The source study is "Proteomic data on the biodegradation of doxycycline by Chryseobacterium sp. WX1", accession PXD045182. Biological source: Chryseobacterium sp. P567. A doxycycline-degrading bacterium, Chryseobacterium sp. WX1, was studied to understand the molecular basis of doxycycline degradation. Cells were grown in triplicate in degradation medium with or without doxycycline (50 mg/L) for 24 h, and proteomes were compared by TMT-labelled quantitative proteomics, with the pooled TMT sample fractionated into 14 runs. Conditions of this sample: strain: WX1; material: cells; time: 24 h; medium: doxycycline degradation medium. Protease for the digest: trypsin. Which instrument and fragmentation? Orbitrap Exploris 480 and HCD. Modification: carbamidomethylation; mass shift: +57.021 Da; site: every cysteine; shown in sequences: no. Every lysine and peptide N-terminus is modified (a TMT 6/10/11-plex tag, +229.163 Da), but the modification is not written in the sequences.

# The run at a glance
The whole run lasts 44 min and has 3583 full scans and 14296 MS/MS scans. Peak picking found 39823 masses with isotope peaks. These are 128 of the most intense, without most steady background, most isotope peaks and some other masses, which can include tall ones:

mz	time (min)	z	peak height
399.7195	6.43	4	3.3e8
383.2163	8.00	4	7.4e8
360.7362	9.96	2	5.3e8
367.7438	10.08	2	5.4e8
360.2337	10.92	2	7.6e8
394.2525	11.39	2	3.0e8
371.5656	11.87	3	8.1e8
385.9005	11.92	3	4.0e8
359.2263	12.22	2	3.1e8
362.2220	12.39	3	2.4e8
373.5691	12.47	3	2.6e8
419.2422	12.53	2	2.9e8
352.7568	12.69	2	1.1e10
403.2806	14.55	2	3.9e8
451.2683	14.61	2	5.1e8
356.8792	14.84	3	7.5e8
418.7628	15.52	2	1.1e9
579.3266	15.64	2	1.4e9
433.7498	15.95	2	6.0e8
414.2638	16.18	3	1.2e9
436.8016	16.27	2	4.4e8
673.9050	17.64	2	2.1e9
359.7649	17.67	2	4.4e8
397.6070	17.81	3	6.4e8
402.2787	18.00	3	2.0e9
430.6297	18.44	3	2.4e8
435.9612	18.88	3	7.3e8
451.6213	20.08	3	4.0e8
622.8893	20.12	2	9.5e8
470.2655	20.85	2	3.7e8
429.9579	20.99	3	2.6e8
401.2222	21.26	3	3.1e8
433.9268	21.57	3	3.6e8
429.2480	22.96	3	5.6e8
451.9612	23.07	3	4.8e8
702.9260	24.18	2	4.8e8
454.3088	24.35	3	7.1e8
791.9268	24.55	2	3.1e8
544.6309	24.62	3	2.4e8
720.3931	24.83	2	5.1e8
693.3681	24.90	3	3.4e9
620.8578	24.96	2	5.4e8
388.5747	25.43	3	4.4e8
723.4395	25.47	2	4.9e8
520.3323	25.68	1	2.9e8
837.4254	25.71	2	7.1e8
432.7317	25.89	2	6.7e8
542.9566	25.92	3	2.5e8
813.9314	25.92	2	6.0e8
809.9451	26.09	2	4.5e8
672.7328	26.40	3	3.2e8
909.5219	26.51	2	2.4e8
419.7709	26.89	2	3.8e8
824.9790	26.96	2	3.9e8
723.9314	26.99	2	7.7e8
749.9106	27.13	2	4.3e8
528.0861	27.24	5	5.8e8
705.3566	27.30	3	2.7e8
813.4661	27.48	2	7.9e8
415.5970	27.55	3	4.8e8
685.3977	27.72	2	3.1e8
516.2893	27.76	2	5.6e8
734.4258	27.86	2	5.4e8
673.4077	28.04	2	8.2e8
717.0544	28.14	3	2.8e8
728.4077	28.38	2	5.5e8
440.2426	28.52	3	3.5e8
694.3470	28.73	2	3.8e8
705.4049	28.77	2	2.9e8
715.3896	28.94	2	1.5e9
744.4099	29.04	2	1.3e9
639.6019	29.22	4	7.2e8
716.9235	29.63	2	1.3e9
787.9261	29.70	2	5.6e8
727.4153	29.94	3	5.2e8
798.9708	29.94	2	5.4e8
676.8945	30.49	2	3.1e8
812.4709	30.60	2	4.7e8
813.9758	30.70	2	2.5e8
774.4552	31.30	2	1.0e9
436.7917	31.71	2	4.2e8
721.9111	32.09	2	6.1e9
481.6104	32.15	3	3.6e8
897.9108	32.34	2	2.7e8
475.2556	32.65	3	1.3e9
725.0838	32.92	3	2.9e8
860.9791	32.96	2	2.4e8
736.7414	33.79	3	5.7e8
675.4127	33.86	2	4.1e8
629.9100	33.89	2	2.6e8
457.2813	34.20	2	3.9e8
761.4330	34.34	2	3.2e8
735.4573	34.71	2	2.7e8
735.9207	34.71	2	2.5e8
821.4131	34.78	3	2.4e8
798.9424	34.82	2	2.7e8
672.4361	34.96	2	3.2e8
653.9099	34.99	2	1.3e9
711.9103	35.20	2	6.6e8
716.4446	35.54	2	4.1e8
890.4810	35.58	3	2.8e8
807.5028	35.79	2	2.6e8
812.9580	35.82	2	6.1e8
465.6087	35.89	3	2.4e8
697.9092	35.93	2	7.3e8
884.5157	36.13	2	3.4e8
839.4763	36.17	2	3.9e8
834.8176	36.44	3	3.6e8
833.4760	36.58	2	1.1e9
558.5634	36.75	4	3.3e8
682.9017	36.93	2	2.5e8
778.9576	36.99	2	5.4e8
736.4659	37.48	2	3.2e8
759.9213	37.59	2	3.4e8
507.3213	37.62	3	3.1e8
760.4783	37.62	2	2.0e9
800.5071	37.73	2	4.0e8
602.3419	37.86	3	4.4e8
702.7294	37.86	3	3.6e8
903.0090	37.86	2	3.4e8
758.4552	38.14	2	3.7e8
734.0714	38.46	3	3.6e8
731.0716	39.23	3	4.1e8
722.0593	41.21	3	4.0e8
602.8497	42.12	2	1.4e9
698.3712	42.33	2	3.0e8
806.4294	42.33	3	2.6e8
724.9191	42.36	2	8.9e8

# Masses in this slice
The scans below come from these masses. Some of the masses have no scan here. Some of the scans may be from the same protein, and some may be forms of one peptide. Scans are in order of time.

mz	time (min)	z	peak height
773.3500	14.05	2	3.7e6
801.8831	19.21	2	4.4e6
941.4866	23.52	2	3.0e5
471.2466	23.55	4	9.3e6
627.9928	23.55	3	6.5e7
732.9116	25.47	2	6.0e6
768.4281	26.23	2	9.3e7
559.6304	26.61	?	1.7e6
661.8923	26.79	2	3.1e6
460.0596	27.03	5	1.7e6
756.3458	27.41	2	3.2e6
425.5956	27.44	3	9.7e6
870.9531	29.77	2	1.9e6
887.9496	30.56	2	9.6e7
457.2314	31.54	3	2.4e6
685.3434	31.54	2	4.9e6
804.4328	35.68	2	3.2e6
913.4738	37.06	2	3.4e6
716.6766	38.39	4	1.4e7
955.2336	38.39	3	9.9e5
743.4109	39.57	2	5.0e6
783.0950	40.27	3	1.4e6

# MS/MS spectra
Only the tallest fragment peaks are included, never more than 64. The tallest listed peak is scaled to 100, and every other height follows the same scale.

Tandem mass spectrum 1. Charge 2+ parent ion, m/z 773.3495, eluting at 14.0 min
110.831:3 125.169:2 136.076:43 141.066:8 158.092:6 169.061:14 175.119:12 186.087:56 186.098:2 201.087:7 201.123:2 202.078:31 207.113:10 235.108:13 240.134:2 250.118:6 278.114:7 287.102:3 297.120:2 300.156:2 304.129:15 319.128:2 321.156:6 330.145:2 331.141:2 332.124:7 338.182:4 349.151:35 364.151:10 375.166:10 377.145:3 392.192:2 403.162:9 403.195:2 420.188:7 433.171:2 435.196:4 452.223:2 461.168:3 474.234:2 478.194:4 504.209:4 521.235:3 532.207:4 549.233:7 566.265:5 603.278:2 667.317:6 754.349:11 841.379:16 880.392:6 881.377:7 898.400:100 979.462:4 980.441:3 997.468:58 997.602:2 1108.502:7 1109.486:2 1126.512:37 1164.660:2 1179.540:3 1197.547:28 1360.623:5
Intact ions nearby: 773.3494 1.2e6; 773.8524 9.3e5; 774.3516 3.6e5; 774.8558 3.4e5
Matched peaks: -
Candidate: no peptide assigned

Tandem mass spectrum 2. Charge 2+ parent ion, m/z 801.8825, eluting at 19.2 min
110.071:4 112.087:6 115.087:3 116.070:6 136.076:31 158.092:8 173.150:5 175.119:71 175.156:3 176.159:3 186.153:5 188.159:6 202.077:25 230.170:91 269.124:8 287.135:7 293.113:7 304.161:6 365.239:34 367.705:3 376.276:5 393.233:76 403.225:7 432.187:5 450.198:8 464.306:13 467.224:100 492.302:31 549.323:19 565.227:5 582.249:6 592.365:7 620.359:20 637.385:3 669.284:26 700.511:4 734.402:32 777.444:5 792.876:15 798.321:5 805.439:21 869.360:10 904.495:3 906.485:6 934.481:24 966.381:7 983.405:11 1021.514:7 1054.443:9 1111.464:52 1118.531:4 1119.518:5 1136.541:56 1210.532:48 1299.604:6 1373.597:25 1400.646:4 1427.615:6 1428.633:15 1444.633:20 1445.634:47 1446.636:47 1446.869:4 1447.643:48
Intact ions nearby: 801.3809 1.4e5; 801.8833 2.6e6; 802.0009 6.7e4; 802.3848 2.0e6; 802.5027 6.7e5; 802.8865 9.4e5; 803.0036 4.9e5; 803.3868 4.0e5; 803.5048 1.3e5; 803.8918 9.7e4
Matched peaks:
* 175.119 = y1
* 304.161 = y2
* 467.224 = y3
* 582.249 = y4
* 669.284 = y5
* 798.321 = y6
* 869.360 = y7
* 983.405 = y8
* 1054.443 = y9
* 1111.464 = y10
* 1210.532 = y11
* 393.233 = b1
* 492.302 = b2
* 549.323 = b3
* 620.359 = b4
* 734.402 = b5
* 805.439 = b6
* 934.481 = b7
* 1021.514 = b8
* 1136.541 = b9
* 1299.604 = b10
* 158.092 = y1-NH3
* 287.135 = y2-NH3
* 450.198 = y3-NH3
* 565.227 = y4-NH3
* 966.381 = y8-NH3
* 1118.531 = b9-H2O
* 1119.518 = b9-NH3
* 365.239 = a1
* 464.306 = a2
* 592.365 = a4
* 777.444 = a6
* 906.485 = a7
* 792.876 = prec-H2O 2+
* 293.113 = internal YE
* 112.087 = imm(R-NH3)
* 136.076 = imm(Y)
* 230.170 = tag ion
Candidate: YVGANAESDYER
Est. probability: 0.99

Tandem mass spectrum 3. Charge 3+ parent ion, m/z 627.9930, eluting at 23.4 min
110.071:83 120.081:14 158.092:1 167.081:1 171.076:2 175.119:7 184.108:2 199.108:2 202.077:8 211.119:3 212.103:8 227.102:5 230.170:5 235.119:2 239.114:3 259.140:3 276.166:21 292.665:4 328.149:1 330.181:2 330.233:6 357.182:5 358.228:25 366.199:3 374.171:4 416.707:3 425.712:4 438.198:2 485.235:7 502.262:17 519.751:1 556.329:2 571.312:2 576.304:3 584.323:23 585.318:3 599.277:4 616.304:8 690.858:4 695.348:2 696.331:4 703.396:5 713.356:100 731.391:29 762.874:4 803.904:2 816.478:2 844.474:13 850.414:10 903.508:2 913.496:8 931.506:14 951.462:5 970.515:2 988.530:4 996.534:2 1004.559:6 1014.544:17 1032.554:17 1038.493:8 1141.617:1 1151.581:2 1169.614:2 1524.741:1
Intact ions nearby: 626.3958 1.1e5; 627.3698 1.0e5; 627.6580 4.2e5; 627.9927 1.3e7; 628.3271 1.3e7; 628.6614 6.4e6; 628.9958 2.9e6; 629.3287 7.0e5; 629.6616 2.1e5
Matched peaks:
* 175.119 = y1
* 276.166 = y2
* 502.262 = y4
* 616.304 = y5
* 713.356 = y6
* 357.182 = y6 2+
* 850.414 = y7
* 425.712 = y7 2+
* 951.462 = y8
* 1038.493 = y9
* 519.751 = y9 2+
* 1151.581 = y10
* 1524.741 = y13
* 762.874 = y13 2+
* 358.228 = b1
* 584.323 = b3
* 731.391 = b4
* 844.474 = b5
* 931.506 = b6
* 1032.554 = b7
* 1169.614 = b8
* 690.858 = b10 2+
* 803.904 = b12 2+
* 158.092 = y1-NH3
* 259.140 = y2-NH3
* 485.235 = y4-NH3
* 599.277 = y5-NH3
* 695.348 = y6-H2O
* 696.331 = y6-NH3
* 416.707 = y7-H2O 2+
* 913.496 = b6-H2O
* 1014.544 = b7-H2O
* 330.233 = a1
* 556.329 = a3
* 703.396 = a4
* 816.478 = a5
* 903.508 = a6
* 1004.559 = a7
* 1141.617 = a8
* 184.108 = internal PN-CO
* 199.108 = internal PE-CO
* 211.119 = internal TH-CO
* 212.103 = internal PN
* 227.102 = internal PE
* 235.119 = internal HP
* 239.114 = internal TH
* 328.149 = internal PET
* 374.171 = internal PEF
* 438.198 = internal PNPE
* 110.071 = imm(H)
* 120.081 = imm(F)
* 230.170 = tag ion
Candidate: QPEFLSTHPNPETR
Est. probability: 0.99

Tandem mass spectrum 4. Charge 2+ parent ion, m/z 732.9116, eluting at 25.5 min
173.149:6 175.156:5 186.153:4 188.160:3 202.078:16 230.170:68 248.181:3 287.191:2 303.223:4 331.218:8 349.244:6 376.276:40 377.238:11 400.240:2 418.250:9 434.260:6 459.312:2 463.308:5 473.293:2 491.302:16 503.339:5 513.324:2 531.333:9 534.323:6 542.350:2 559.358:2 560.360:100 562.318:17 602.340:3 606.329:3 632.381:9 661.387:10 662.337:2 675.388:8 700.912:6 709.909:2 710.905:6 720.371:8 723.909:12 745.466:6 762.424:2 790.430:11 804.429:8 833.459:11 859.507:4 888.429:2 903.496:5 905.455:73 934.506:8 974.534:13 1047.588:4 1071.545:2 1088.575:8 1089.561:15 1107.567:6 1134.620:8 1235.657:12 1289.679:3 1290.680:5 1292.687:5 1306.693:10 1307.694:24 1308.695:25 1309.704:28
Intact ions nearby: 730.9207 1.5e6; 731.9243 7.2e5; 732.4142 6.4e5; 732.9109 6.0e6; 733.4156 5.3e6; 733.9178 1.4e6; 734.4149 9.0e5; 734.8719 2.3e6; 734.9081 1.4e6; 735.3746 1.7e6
Matched peaks:
* 376.276 = y1
* 463.308 = y2
* 560.360 = y3
* 675.388 = y4
* 804.429 = y5
* 903.496 = y6
* 1088.575 = y8
* 377.238 = b1
* 434.260 = b2
* 562.318 = b3
* 661.387 = b4
* 790.430 = b5
* 905.455 = b6
* 542.350 = y3-H2O
* 888.429 = b6-NH3
* 349.244 = a1
* 534.323 = a3
* 723.909 = prec-H2O 2+
* 230.170 = tag ion
Candidate: FGQVEDPSK
Est. probability: 0.98
Probably co-isolated: TSLTLNDDK, charge 2, m/z 732.92; its peaks: b2 418.250, y2 491.302, b3 531.333, y3 606.329, b4 632.381, y4 720.371, b5 745.466, y5 833.459, b6 859.507, y6 934.506, b7 974.534, y7 1047.588, b8 1089.561, y8 1134.620

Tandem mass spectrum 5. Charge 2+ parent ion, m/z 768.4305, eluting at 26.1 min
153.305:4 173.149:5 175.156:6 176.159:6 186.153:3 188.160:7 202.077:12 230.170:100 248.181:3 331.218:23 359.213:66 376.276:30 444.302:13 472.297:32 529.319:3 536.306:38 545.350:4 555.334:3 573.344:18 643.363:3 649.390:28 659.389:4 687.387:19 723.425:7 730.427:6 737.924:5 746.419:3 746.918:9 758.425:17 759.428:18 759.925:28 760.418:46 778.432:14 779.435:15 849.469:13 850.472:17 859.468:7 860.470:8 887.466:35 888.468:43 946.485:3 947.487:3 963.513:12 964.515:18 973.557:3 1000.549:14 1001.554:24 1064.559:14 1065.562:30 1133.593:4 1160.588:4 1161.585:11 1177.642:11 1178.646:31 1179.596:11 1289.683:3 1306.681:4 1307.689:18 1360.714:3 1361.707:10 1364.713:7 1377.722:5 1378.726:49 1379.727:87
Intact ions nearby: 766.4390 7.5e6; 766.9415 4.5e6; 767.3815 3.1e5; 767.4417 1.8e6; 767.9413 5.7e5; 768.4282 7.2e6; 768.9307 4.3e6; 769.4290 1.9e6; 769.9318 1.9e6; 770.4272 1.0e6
Matched peaks:
* 376.276 = y1
* 536.306 = y2
* 649.390 = y3
* 778.432 = y4
* 849.469 = y5
* 963.513 = y6
* 1064.559 = y7
* 1177.642 = y8
* 359.213 = b1
* 472.297 = b2
* 573.344 = b3
* 687.387 = b4
* 758.425 = b5
* 887.466 = b6
* 1000.549 = b7
* 1160.588 = b8
* 760.418 = y4-H2O
* 946.485 = y6-NH3
* 555.334 = b3-H2O
* 331.218 = a1
* 444.302 = a2
* 545.350 = a3
* 659.389 = a4
* 730.427 = a5
* 859.468 = a6
* 759.428 = prec-H2O 2+
* 230.170 = tag ion
* 759.925 = prec-H2O 2+ 13C
* 947.487 = y6-NH3 13C
Candidate: ELTNAEICK
Est. probability: 0.99

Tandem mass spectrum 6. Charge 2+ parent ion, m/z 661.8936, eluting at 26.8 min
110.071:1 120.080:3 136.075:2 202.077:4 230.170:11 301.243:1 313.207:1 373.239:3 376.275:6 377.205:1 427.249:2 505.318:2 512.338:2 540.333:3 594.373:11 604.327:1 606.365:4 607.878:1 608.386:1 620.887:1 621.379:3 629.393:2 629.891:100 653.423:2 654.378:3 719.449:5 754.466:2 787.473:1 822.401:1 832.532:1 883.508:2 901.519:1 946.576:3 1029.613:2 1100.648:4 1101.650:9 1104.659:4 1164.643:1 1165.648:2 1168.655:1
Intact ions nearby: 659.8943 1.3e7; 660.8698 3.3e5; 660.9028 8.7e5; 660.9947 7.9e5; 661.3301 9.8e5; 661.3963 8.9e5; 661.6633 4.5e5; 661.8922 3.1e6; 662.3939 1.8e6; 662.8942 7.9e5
Matched peaks:
* 376.275 = y1
* 505.318 = y2
* 606.365 = y3
* 719.449 = y4
* 832.532 = y5
* 946.576 = y6
* 377.205 = b1
* 604.327 = b3
* 427.249 = b2-CH4SO
* 540.333 = b3-CH4SO
* 754.466 = b5-CH4SO
* 883.508 = b6-CH4SO
* 629.891 = prec-CH4SO 2+
* 230.170 = tag ion
Candidate: M(+15.99)NILTEK
Est. probability: 0.90

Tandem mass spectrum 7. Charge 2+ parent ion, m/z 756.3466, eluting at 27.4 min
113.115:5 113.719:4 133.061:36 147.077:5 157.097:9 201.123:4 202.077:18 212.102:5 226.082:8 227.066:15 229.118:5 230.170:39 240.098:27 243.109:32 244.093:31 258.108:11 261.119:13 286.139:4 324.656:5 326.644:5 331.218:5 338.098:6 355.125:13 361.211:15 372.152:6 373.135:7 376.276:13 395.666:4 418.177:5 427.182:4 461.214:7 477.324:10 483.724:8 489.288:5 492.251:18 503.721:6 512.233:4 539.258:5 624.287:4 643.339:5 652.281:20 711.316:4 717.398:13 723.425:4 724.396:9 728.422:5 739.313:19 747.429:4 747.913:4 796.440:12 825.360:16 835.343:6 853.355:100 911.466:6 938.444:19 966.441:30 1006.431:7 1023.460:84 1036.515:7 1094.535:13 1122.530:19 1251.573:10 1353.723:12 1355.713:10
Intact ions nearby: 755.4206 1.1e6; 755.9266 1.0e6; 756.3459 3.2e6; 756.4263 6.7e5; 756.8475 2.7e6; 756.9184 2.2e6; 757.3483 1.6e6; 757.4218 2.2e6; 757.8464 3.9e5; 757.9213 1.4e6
Matched peaks:
* 133.061 = y1
* 261.119 = y2
* 361.211 = b1
* 492.251 = b2
* 652.281 = b3
* 739.313 = b4
* 853.355 = b5
* 966.441 = b6
* 1023.460 = b7
* 1122.530 = b8
* 1251.573 = b9
* 243.109 = y2-H2O
* 244.093 = y2-NH3
* 372.152 = y3-H2O
* 373.135 = y3-NH3
* 835.343 = b5-H2O
* 1006.431 = b7-NH3
* 624.287 = a3
* 711.316 = a4
* 825.360 = a5
* 938.444 = a6
* 1094.535 = a8
* 157.097 = internal GV
* 201.123 = internal VE-CO
* 229.118 = internal VE
* 240.098 = internal EQ-H2O
* 258.108 = internal EQ
* 286.139 = internal GVE
* 230.170 = tag ion
Candidate: MMCSNIGVEQN
Est. probability: 0.99

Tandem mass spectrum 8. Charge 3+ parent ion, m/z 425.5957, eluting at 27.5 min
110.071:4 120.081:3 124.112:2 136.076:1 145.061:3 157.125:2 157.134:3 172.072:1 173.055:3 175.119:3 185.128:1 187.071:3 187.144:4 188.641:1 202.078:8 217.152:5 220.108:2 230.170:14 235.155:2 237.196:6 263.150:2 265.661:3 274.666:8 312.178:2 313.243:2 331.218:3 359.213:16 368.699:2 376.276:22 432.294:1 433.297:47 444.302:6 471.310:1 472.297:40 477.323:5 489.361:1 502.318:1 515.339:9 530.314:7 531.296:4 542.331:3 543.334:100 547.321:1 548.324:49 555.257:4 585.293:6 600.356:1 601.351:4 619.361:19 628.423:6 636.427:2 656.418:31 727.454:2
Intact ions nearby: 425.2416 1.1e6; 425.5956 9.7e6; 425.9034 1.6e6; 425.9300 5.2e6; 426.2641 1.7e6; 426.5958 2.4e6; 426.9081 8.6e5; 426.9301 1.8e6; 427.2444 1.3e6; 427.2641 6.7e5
Matched peaks:
* 376.276 = y1
* 188.641 = y1 2+
* 433.297 = y2
* 217.152 = y2 2+
* 548.324 = y3
* 274.666 = y3 2+
* 619.361 = y4
* 359.213 = b1
* 472.297 = b2
* 543.334 = b3
* 656.418 = b4
* 727.454 = b5
* 530.314 = y3-H2O
* 531.296 = y3-NH3
* 601.351 = y4-H2O
* 331.218 = a1
* 444.302 = a2
* 515.339 = a3
* 628.423 = a4
* 145.061 = internal N(+0.98)G-CO
* 157.134 = internal LA-CO
* 173.055 = internal N(+0.98)G
* 185.128 = internal LA
* 187.071 = internal AN(+0.98)
* 230.170 = tag ion
Candidate: ELALAN(+0.98)GK
Est. probability: 0.70
Runners-up: EIALAN(+0.98)GK, 0.30
These differ only by I and L, which have the same mass.

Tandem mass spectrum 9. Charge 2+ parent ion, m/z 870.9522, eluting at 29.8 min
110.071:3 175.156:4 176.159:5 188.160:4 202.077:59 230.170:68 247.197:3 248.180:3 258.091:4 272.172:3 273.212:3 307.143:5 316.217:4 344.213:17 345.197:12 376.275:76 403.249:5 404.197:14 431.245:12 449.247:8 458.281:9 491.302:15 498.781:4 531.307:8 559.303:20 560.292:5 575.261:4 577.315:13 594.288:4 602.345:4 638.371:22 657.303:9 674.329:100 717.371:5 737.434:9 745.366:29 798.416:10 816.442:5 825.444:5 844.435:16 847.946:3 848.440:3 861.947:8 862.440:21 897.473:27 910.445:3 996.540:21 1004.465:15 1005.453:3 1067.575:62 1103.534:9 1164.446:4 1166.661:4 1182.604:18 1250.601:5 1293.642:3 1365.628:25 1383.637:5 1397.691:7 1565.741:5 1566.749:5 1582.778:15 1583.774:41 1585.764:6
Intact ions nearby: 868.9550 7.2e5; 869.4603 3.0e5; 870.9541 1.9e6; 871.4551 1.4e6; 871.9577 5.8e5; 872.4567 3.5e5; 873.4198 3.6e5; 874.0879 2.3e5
Matched peaks:
* 376.275 = y1
* 491.302 = y2
* 638.371 = y3
* 737.434 = y4
* 897.473 = y5
* 996.540 = y6
* 1067.575 = y7
* 1182.604 = y8
* 1397.691 = y10
* 344.213 = b1
* 431.245 = b2
* 559.303 = b3
* 674.329 = b4
* 745.366 = b5
* 844.435 = b6
* 1004.465 = b7
* 1103.534 = b8
* 1250.601 = b9
* 1365.628 = b10
* 1293.642 = y9-NH3
* 657.303 = b4-NH3
* 316.217 = a1
* 403.249 = a2
* 531.307 = a3
* 717.371 = a5
* 816.442 = a6
* 861.947 = prec-H2O 2+
* 862.440 = prec-NH3 2+
* 230.170 = tag ion
Candidate: NSQN(+0.98)AVCVFDK
Est. probability: 0.99

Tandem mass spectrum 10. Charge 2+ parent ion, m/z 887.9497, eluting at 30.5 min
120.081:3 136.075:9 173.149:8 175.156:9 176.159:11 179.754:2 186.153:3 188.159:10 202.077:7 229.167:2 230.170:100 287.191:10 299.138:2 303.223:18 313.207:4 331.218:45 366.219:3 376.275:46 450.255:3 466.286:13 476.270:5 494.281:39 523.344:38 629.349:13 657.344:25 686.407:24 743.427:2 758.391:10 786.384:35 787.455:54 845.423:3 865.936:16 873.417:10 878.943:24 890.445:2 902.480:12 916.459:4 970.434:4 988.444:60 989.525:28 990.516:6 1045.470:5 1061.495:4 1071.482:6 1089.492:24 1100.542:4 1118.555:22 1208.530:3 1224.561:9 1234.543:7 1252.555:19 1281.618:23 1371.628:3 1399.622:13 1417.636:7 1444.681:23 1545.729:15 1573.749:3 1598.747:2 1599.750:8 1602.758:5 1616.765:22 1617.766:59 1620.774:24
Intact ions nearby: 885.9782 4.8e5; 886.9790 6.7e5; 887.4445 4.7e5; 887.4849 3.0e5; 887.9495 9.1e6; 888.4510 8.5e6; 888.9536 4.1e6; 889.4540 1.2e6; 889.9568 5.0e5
Matched peaks:
* 376.275 = y1
* 523.344 = y2
* 686.407 = y3
* 787.455 = y4
* 902.480 = y5
* 1118.555 = y7
* 1281.618 = y8
* 1444.681 = y9
* 331.218 = b1
* 494.281 = b2
* 657.344 = b3
* 786.384 = b4
* 873.417 = b5
* 988.444 = b6
* 1089.492 = b7
* 1252.555 = b8
* 1399.622 = b9
* 1100.542 = y7-H2O
* 476.270 = b2-H2O
* 970.434 = b6-H2O
* 1071.482 = b7-H2O
* 1234.543 = b8-H2O
* 303.223 = a1
* 466.286 = a2
* 629.349 = a3
* 758.391 = a4
* 845.423 = a5
* 1061.495 = a7
* 1224.561 = a8
* 1371.628 = a9
* 878.943 = prec-H2O 2+
* 120.081 = imm(F)
* 136.075 = imm(Y)
* 230.170 = tag ion
Candidate: TYYESDTYFK
Est. probability: 0.99

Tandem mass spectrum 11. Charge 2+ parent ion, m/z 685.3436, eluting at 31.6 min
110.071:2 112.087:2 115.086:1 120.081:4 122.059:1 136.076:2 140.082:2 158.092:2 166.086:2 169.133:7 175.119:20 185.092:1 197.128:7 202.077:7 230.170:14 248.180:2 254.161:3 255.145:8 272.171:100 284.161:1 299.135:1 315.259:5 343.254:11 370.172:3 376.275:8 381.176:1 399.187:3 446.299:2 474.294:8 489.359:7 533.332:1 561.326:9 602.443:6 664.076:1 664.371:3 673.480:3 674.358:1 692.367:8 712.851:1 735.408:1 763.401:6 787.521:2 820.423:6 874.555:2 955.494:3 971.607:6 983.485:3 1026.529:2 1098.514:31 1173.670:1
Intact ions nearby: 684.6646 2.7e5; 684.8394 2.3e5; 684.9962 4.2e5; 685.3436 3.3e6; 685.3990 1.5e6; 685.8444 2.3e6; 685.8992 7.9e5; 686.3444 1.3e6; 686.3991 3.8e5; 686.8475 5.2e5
Matched peaks:
* 175.119 = y1
* 272.171 = y2
* 343.254 = b1
* 474.294 = b2
* 561.326 = b3
* 692.367 = b4
* 763.401 = b5
* 820.423 = b6
* 983.485 = b7
* 1098.514 = b8
* 158.092 = y1-NH3
* 254.161 = y2-H2O
* 255.145 = y2-NH3
* 370.172 = y3-NH3
* 674.358 = b4-H2O
* 315.259 = a1
* 446.299 = a2
* 533.332 = a3
* 664.371 = a4
* 735.408 = a5
* 955.494 = a7
* 112.087 = imm(R-NH3)
* 136.076 = imm(Y)
* 230.170 = tag ion
Candidate: LMSMAGYDPR
Est. probability: 0.99

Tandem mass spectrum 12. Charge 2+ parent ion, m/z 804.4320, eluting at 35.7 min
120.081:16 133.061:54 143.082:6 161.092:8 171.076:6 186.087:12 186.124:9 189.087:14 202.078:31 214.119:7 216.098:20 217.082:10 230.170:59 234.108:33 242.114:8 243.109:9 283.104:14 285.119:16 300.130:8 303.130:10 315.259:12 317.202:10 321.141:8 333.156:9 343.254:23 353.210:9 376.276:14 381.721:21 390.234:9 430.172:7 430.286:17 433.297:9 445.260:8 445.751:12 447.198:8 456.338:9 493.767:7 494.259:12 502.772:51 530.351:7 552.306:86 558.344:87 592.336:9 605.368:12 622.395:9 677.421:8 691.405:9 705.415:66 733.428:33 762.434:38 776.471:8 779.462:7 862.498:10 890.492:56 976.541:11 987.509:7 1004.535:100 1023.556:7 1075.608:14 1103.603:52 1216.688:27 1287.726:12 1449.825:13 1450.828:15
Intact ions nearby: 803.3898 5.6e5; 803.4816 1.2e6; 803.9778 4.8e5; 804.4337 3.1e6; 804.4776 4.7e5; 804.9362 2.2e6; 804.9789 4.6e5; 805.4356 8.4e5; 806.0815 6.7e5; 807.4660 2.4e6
Matched peaks:
* 133.061 = y1
* 234.108 = y2
* 321.141 = y3
* 317.202 = b1
* 430.286 = b2
* 558.344 = b3
* 705.415 = b4
* 762.434 = b5
* 890.492 = b6
* 1004.535 = b7
* 1103.603 = b8
* 1216.688 = b9
* 1287.726 = b10
* 216.098 = y2-H2O
* 217.082 = y2-NH3
* 303.130 = y3-H2O
* 987.509 = b7-NH3
* 530.351 = a3
* 677.421 = a4
* 862.498 = a6
* 976.541 = a7
* 1075.608 = a8
* 161.092 = internal ST-CO
* 171.076 = internal ST-H2O
* 186.087 = internal GQ
* 186.124 = internal NV-CO
* 189.087 = internal ST
* 214.119 = internal NV
* 243.109 = internal QN
* 300.130 = internal GQN
* 333.156 = internal QFG
* 447.198 = internal FGQN
* 120.081 = imm(F)
* 230.170 = tag ion
Candidate: SLQFGQNVLASTN
Est. probability: 0.99

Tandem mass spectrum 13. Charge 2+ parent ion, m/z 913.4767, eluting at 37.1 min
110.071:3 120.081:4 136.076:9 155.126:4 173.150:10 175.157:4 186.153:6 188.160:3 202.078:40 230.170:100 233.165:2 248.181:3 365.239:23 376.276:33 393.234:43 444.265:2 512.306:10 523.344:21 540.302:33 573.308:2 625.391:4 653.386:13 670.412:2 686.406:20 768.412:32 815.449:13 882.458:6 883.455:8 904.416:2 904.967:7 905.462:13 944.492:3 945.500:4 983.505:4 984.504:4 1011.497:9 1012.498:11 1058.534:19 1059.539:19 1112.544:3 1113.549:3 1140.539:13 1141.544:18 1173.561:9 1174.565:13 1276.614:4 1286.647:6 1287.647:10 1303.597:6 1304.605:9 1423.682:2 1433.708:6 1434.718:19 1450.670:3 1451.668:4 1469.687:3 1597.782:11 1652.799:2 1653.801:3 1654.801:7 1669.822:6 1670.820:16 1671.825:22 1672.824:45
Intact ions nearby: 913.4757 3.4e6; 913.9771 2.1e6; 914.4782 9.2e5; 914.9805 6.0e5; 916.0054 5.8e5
Matched peaks:
* 376.276 = y1
* 523.344 = y2
* 686.406 = y3
* 815.449 = y4
* 944.492 = y5
* 1058.534 = y6
* 1173.561 = y7
* 1286.647 = y8
* 1433.708 = y9
* 393.234 = b1
* 540.302 = b2
* 653.386 = b3
* 768.412 = b4
* 882.458 = b5
* 1011.497 = b6
* 1140.539 = b7
* 1303.597 = b8
* 1450.670 = b9
* 365.239 = a1
* 512.306 = a2
* 625.391 = a3
* 983.505 = a6
* 1112.544 = a7
* 904.967 = prec-NH3 2+
* 120.081 = imm(F)
* 136.076 = imm(Y)
* 230.170 = tag ion
* 905.462 = prec-NH3 2+ 13C
* 945.500 = y5 13C
* 984.504 = a6 13C
* 1012.498 = b6 13C
* 1059.539 = y6 13C
* 1113.549 = a7 13C
* 1174.565 = y7 13C
* 1304.605 = b8 13C
* 1451.668 = b9 13C
Candidate: YFIDNEEYFK
Est. probability: 0.99

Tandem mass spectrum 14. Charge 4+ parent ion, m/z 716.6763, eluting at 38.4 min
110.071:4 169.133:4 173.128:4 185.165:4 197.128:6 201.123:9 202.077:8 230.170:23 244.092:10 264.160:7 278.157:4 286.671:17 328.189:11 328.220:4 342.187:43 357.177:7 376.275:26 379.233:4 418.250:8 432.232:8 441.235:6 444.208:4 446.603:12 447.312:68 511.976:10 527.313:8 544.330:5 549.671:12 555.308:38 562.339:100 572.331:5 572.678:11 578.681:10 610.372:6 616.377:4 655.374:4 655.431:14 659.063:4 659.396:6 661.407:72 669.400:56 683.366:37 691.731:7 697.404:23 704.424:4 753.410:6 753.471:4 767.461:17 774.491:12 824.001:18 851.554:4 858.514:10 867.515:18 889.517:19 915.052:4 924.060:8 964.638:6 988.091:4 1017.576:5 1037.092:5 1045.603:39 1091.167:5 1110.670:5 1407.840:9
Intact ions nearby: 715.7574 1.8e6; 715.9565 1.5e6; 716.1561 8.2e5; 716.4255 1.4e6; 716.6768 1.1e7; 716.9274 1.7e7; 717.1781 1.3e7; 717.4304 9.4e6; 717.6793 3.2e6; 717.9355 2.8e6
Matched peaks:
* 376.275 = y1
* 447.312 = y2
* 562.339 = y3
* 661.407 = y4
* 774.491 = y5
* 889.517 = y6
* 1017.576 = y7
* 1091.167 = y16 2+
* 418.250 = b2
* 555.308 = b3
* 278.157 = b3 2+
* 683.366 = b4
* 342.187 = b4 2+
* 441.235 = b6 2+
* 669.400 = b8 2+
* 446.603 = b8 3+
* 767.461 = b10 2+
* 511.976 = b10 3+
* 824.001 = b11 2+
* 549.671 = b11 3+
* 867.515 = b12 2+
* 578.681 = b12 3+
* 924.060 = b13 2+
* 616.377 = b13 3+
* 988.091 = b14 2+
* 659.063 = b14 3+
* 1045.603 = b15 2+
* 697.404 = b15 3+
* 544.330 = y3-H2O
* 379.233 = y5-NH3 2+
* 432.232 = b6-H2O 2+
* 858.514 = b12-H2O 2+
* 915.052 = b13-H2O 2+
* 1037.092 = b15-NH3 2+
* 527.313 = a3
* 655.374 = a4
* 169.133 = internal PV-CO
* 173.128 = internal TV-CO
* 197.128 = internal PV
* 201.123 = internal TV
* 244.092 = internal QD
* 357.177 = internal LQD
* 444.208 = internal SLQD
* 655.431 = internal PTVK
* 851.554 = internal PTVKPV
* 110.071 = imm(H)
* 230.170 = tag ion
* 659.396 = b14 3+ 13C
Candidate: TSHQPTVKPVISLQDIVDAK
Est. probability: 0.99

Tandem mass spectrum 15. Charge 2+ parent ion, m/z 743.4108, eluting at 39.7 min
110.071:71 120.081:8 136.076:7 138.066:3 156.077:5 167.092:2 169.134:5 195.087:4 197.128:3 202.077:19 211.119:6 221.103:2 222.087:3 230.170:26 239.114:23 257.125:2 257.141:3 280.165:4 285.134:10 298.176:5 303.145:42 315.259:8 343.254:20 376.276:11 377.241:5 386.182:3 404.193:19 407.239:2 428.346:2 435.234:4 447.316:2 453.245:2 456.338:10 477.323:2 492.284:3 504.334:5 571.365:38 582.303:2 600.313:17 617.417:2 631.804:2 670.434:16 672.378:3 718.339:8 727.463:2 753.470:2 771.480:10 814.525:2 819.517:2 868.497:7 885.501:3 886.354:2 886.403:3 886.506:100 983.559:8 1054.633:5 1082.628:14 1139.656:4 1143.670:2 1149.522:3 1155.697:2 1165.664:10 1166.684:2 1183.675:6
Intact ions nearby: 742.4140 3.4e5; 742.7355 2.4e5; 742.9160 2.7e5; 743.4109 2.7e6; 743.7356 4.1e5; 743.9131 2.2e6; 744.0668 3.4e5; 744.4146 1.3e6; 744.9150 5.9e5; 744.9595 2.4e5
Matched peaks:
* 303.145 = y2
* 404.193 = y3
* 600.313 = y5
* 343.254 = b1
* 456.338 = b2
* 571.365 = b3
* 670.434 = b4
* 771.480 = b5
* 886.506 = b6
* 983.559 = b7
* 1082.628 = b8
* 1183.675 = b9
* 285.134 = y2-H2O
* 386.182 = y3-H2O
* 582.303 = y5-H2O
* 753.470 = b5-H2O
* 868.497 = b6-H2O
* 1165.664 = b9-H2O
* 315.259 = a1
* 428.346 = a2
* 1054.633 = a8
* 169.134 = internal PV-CO
* 197.128 = internal PV
* 211.119 = internal TH-CO
* 221.103 = internal TH-H2O
* 239.114 = internal TH
* 280.165 = internal PVT-H2O
* 298.176 = internal PVT
* 435.234 = internal PVTH
* 110.071 = imm(H)
* 120.081 = imm(F)
* 230.170 = tag ion
Candidate: LIDVTDPVTHF
Est. probability: 0.99

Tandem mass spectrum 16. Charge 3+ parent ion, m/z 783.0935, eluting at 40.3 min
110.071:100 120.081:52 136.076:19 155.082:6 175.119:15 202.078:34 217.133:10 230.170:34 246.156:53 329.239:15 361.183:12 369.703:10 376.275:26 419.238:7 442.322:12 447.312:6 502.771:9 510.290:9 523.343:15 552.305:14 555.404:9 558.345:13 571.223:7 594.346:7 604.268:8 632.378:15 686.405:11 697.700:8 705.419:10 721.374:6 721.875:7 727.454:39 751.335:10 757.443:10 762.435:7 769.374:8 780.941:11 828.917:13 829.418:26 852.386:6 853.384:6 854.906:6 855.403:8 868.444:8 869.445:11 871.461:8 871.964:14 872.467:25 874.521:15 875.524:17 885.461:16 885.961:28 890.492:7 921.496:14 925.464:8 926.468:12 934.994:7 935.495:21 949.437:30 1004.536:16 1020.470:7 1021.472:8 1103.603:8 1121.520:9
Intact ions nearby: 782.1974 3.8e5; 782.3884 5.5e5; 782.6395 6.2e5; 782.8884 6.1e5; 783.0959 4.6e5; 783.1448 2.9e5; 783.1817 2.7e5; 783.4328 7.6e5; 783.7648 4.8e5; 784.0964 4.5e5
Relative to scan 12, the neutral mass is about 739.41 Da heavier. Shared peaks include scan 12's b3, b4, b5, b6, b7 and b8. Shifted by that mass: scan 12's y1 to 872.467 (y5 here).
Matched peaks:
* 376.275 = y1
* 523.343 = y2
* 686.405 = y3
* 757.443 = y4
* 872.467 = y5
* 558.345 = b3
* 705.419 = b4
* 762.435 = b5
* 890.492 = b6
* 1004.536 = b7
* 1103.603 = b8
* 120.081 = imm(F)
* 136.076 = imm(Y)
* 230.170 = tag ion
Candidate: SLQFGQNVLASTN(+0.98)AYFK
Est. probability: 0.98

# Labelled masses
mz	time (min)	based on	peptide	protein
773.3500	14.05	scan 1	unlabelled	-
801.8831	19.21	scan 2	YVGANAESDYER	DUF72 domain-containing protein (A0AAD1DVR9)
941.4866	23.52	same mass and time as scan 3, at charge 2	QPEFLSTHPNPETR	a variant or close relative of M48 family peptidase (A0A411DP76)
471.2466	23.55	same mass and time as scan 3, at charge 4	QPEFLSTHPNPETR	a variant or close relative of M48 family peptidase (A0A411DP76)
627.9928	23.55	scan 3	QPEFLSTHPNPETR	a variant or close relative of M48 family peptidase (A0A411DP76)
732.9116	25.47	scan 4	FGQVEDPSK	DUF72 domain-containing protein (A0AAD1DVR9)
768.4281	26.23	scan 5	ELTNAEICK	SPOR domain-containing protein (A0A1Z3W6K3)
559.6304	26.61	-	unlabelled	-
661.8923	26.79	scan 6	M(+15.99)NILTEK	oligopeptidase A (A0A411DJW3)
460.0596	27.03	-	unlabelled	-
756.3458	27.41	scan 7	MMCSNIGVEQN	META domain-containing protein (A0A411DMH5)
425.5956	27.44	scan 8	ELALAN(+0.98)GK (I or L uncertain)	oligopeptidase A (A0A411DJW3)
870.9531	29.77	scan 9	NSQN(+0.98)AVCVFDK	miaB
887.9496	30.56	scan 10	TYYESDTYFK	starch synthase (A0A411DPX3)
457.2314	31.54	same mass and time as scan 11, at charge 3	LMSMAGYDPR	M48 family peptidase (A0A411DP76)
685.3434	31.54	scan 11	LMSMAGYDPR	M48 family peptidase (A0A411DP76)
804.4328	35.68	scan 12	SLQFGQNVLASTN	oligopeptidase A (A0A411DJW3)
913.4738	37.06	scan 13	YFIDNEEYFK	starch synthase (A0A411DPX3)
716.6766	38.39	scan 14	TSHQPTVKPVISLQDIVDAK	MoxR family ATPase (A0A411DJ11)
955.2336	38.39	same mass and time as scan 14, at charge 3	TSHQPTVKPVISLQDIVDAK	MoxR family ATPase (A0A411DJ11)
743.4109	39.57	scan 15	LIDVTDPVTHF	DUF72 domain-containing protein (A0AAD1DVR9)
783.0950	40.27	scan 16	SLQFGQNVLASTN(+0.98)AYFK	oligopeptidase A (A0A411DJW3)

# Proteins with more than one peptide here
- Scans 2, 4 and 15: 3 peptides of DUF72 domain-containing protein (EG352_10510, A0AAD1DVR9, Chryseobacterium indologenes). These scans cover residues 3-11, 113-123 and 221-232 of its 296 residues.
- Scans 3 and 11: 2 peptides of M48 family peptidase (EU348_13420, A0A411DP76, Chryseobacterium indologenes) or of its close relatives.
- Scans 6, 8, 12 and 16: 4 peptides of oligopeptidase A (EU348_05325, A0A411DJW3, Chryseobacterium indologenes). These scans cover residues 1-7, 166-182 and 237-244 of its 672 residues.
- Scans 10 and 13: 2 peptides of starch synthase (EU348_14985, A0A411DPX3, Chryseobacterium indologenes). These scans cover residues 92-101 and 158-167 of its 256 residues.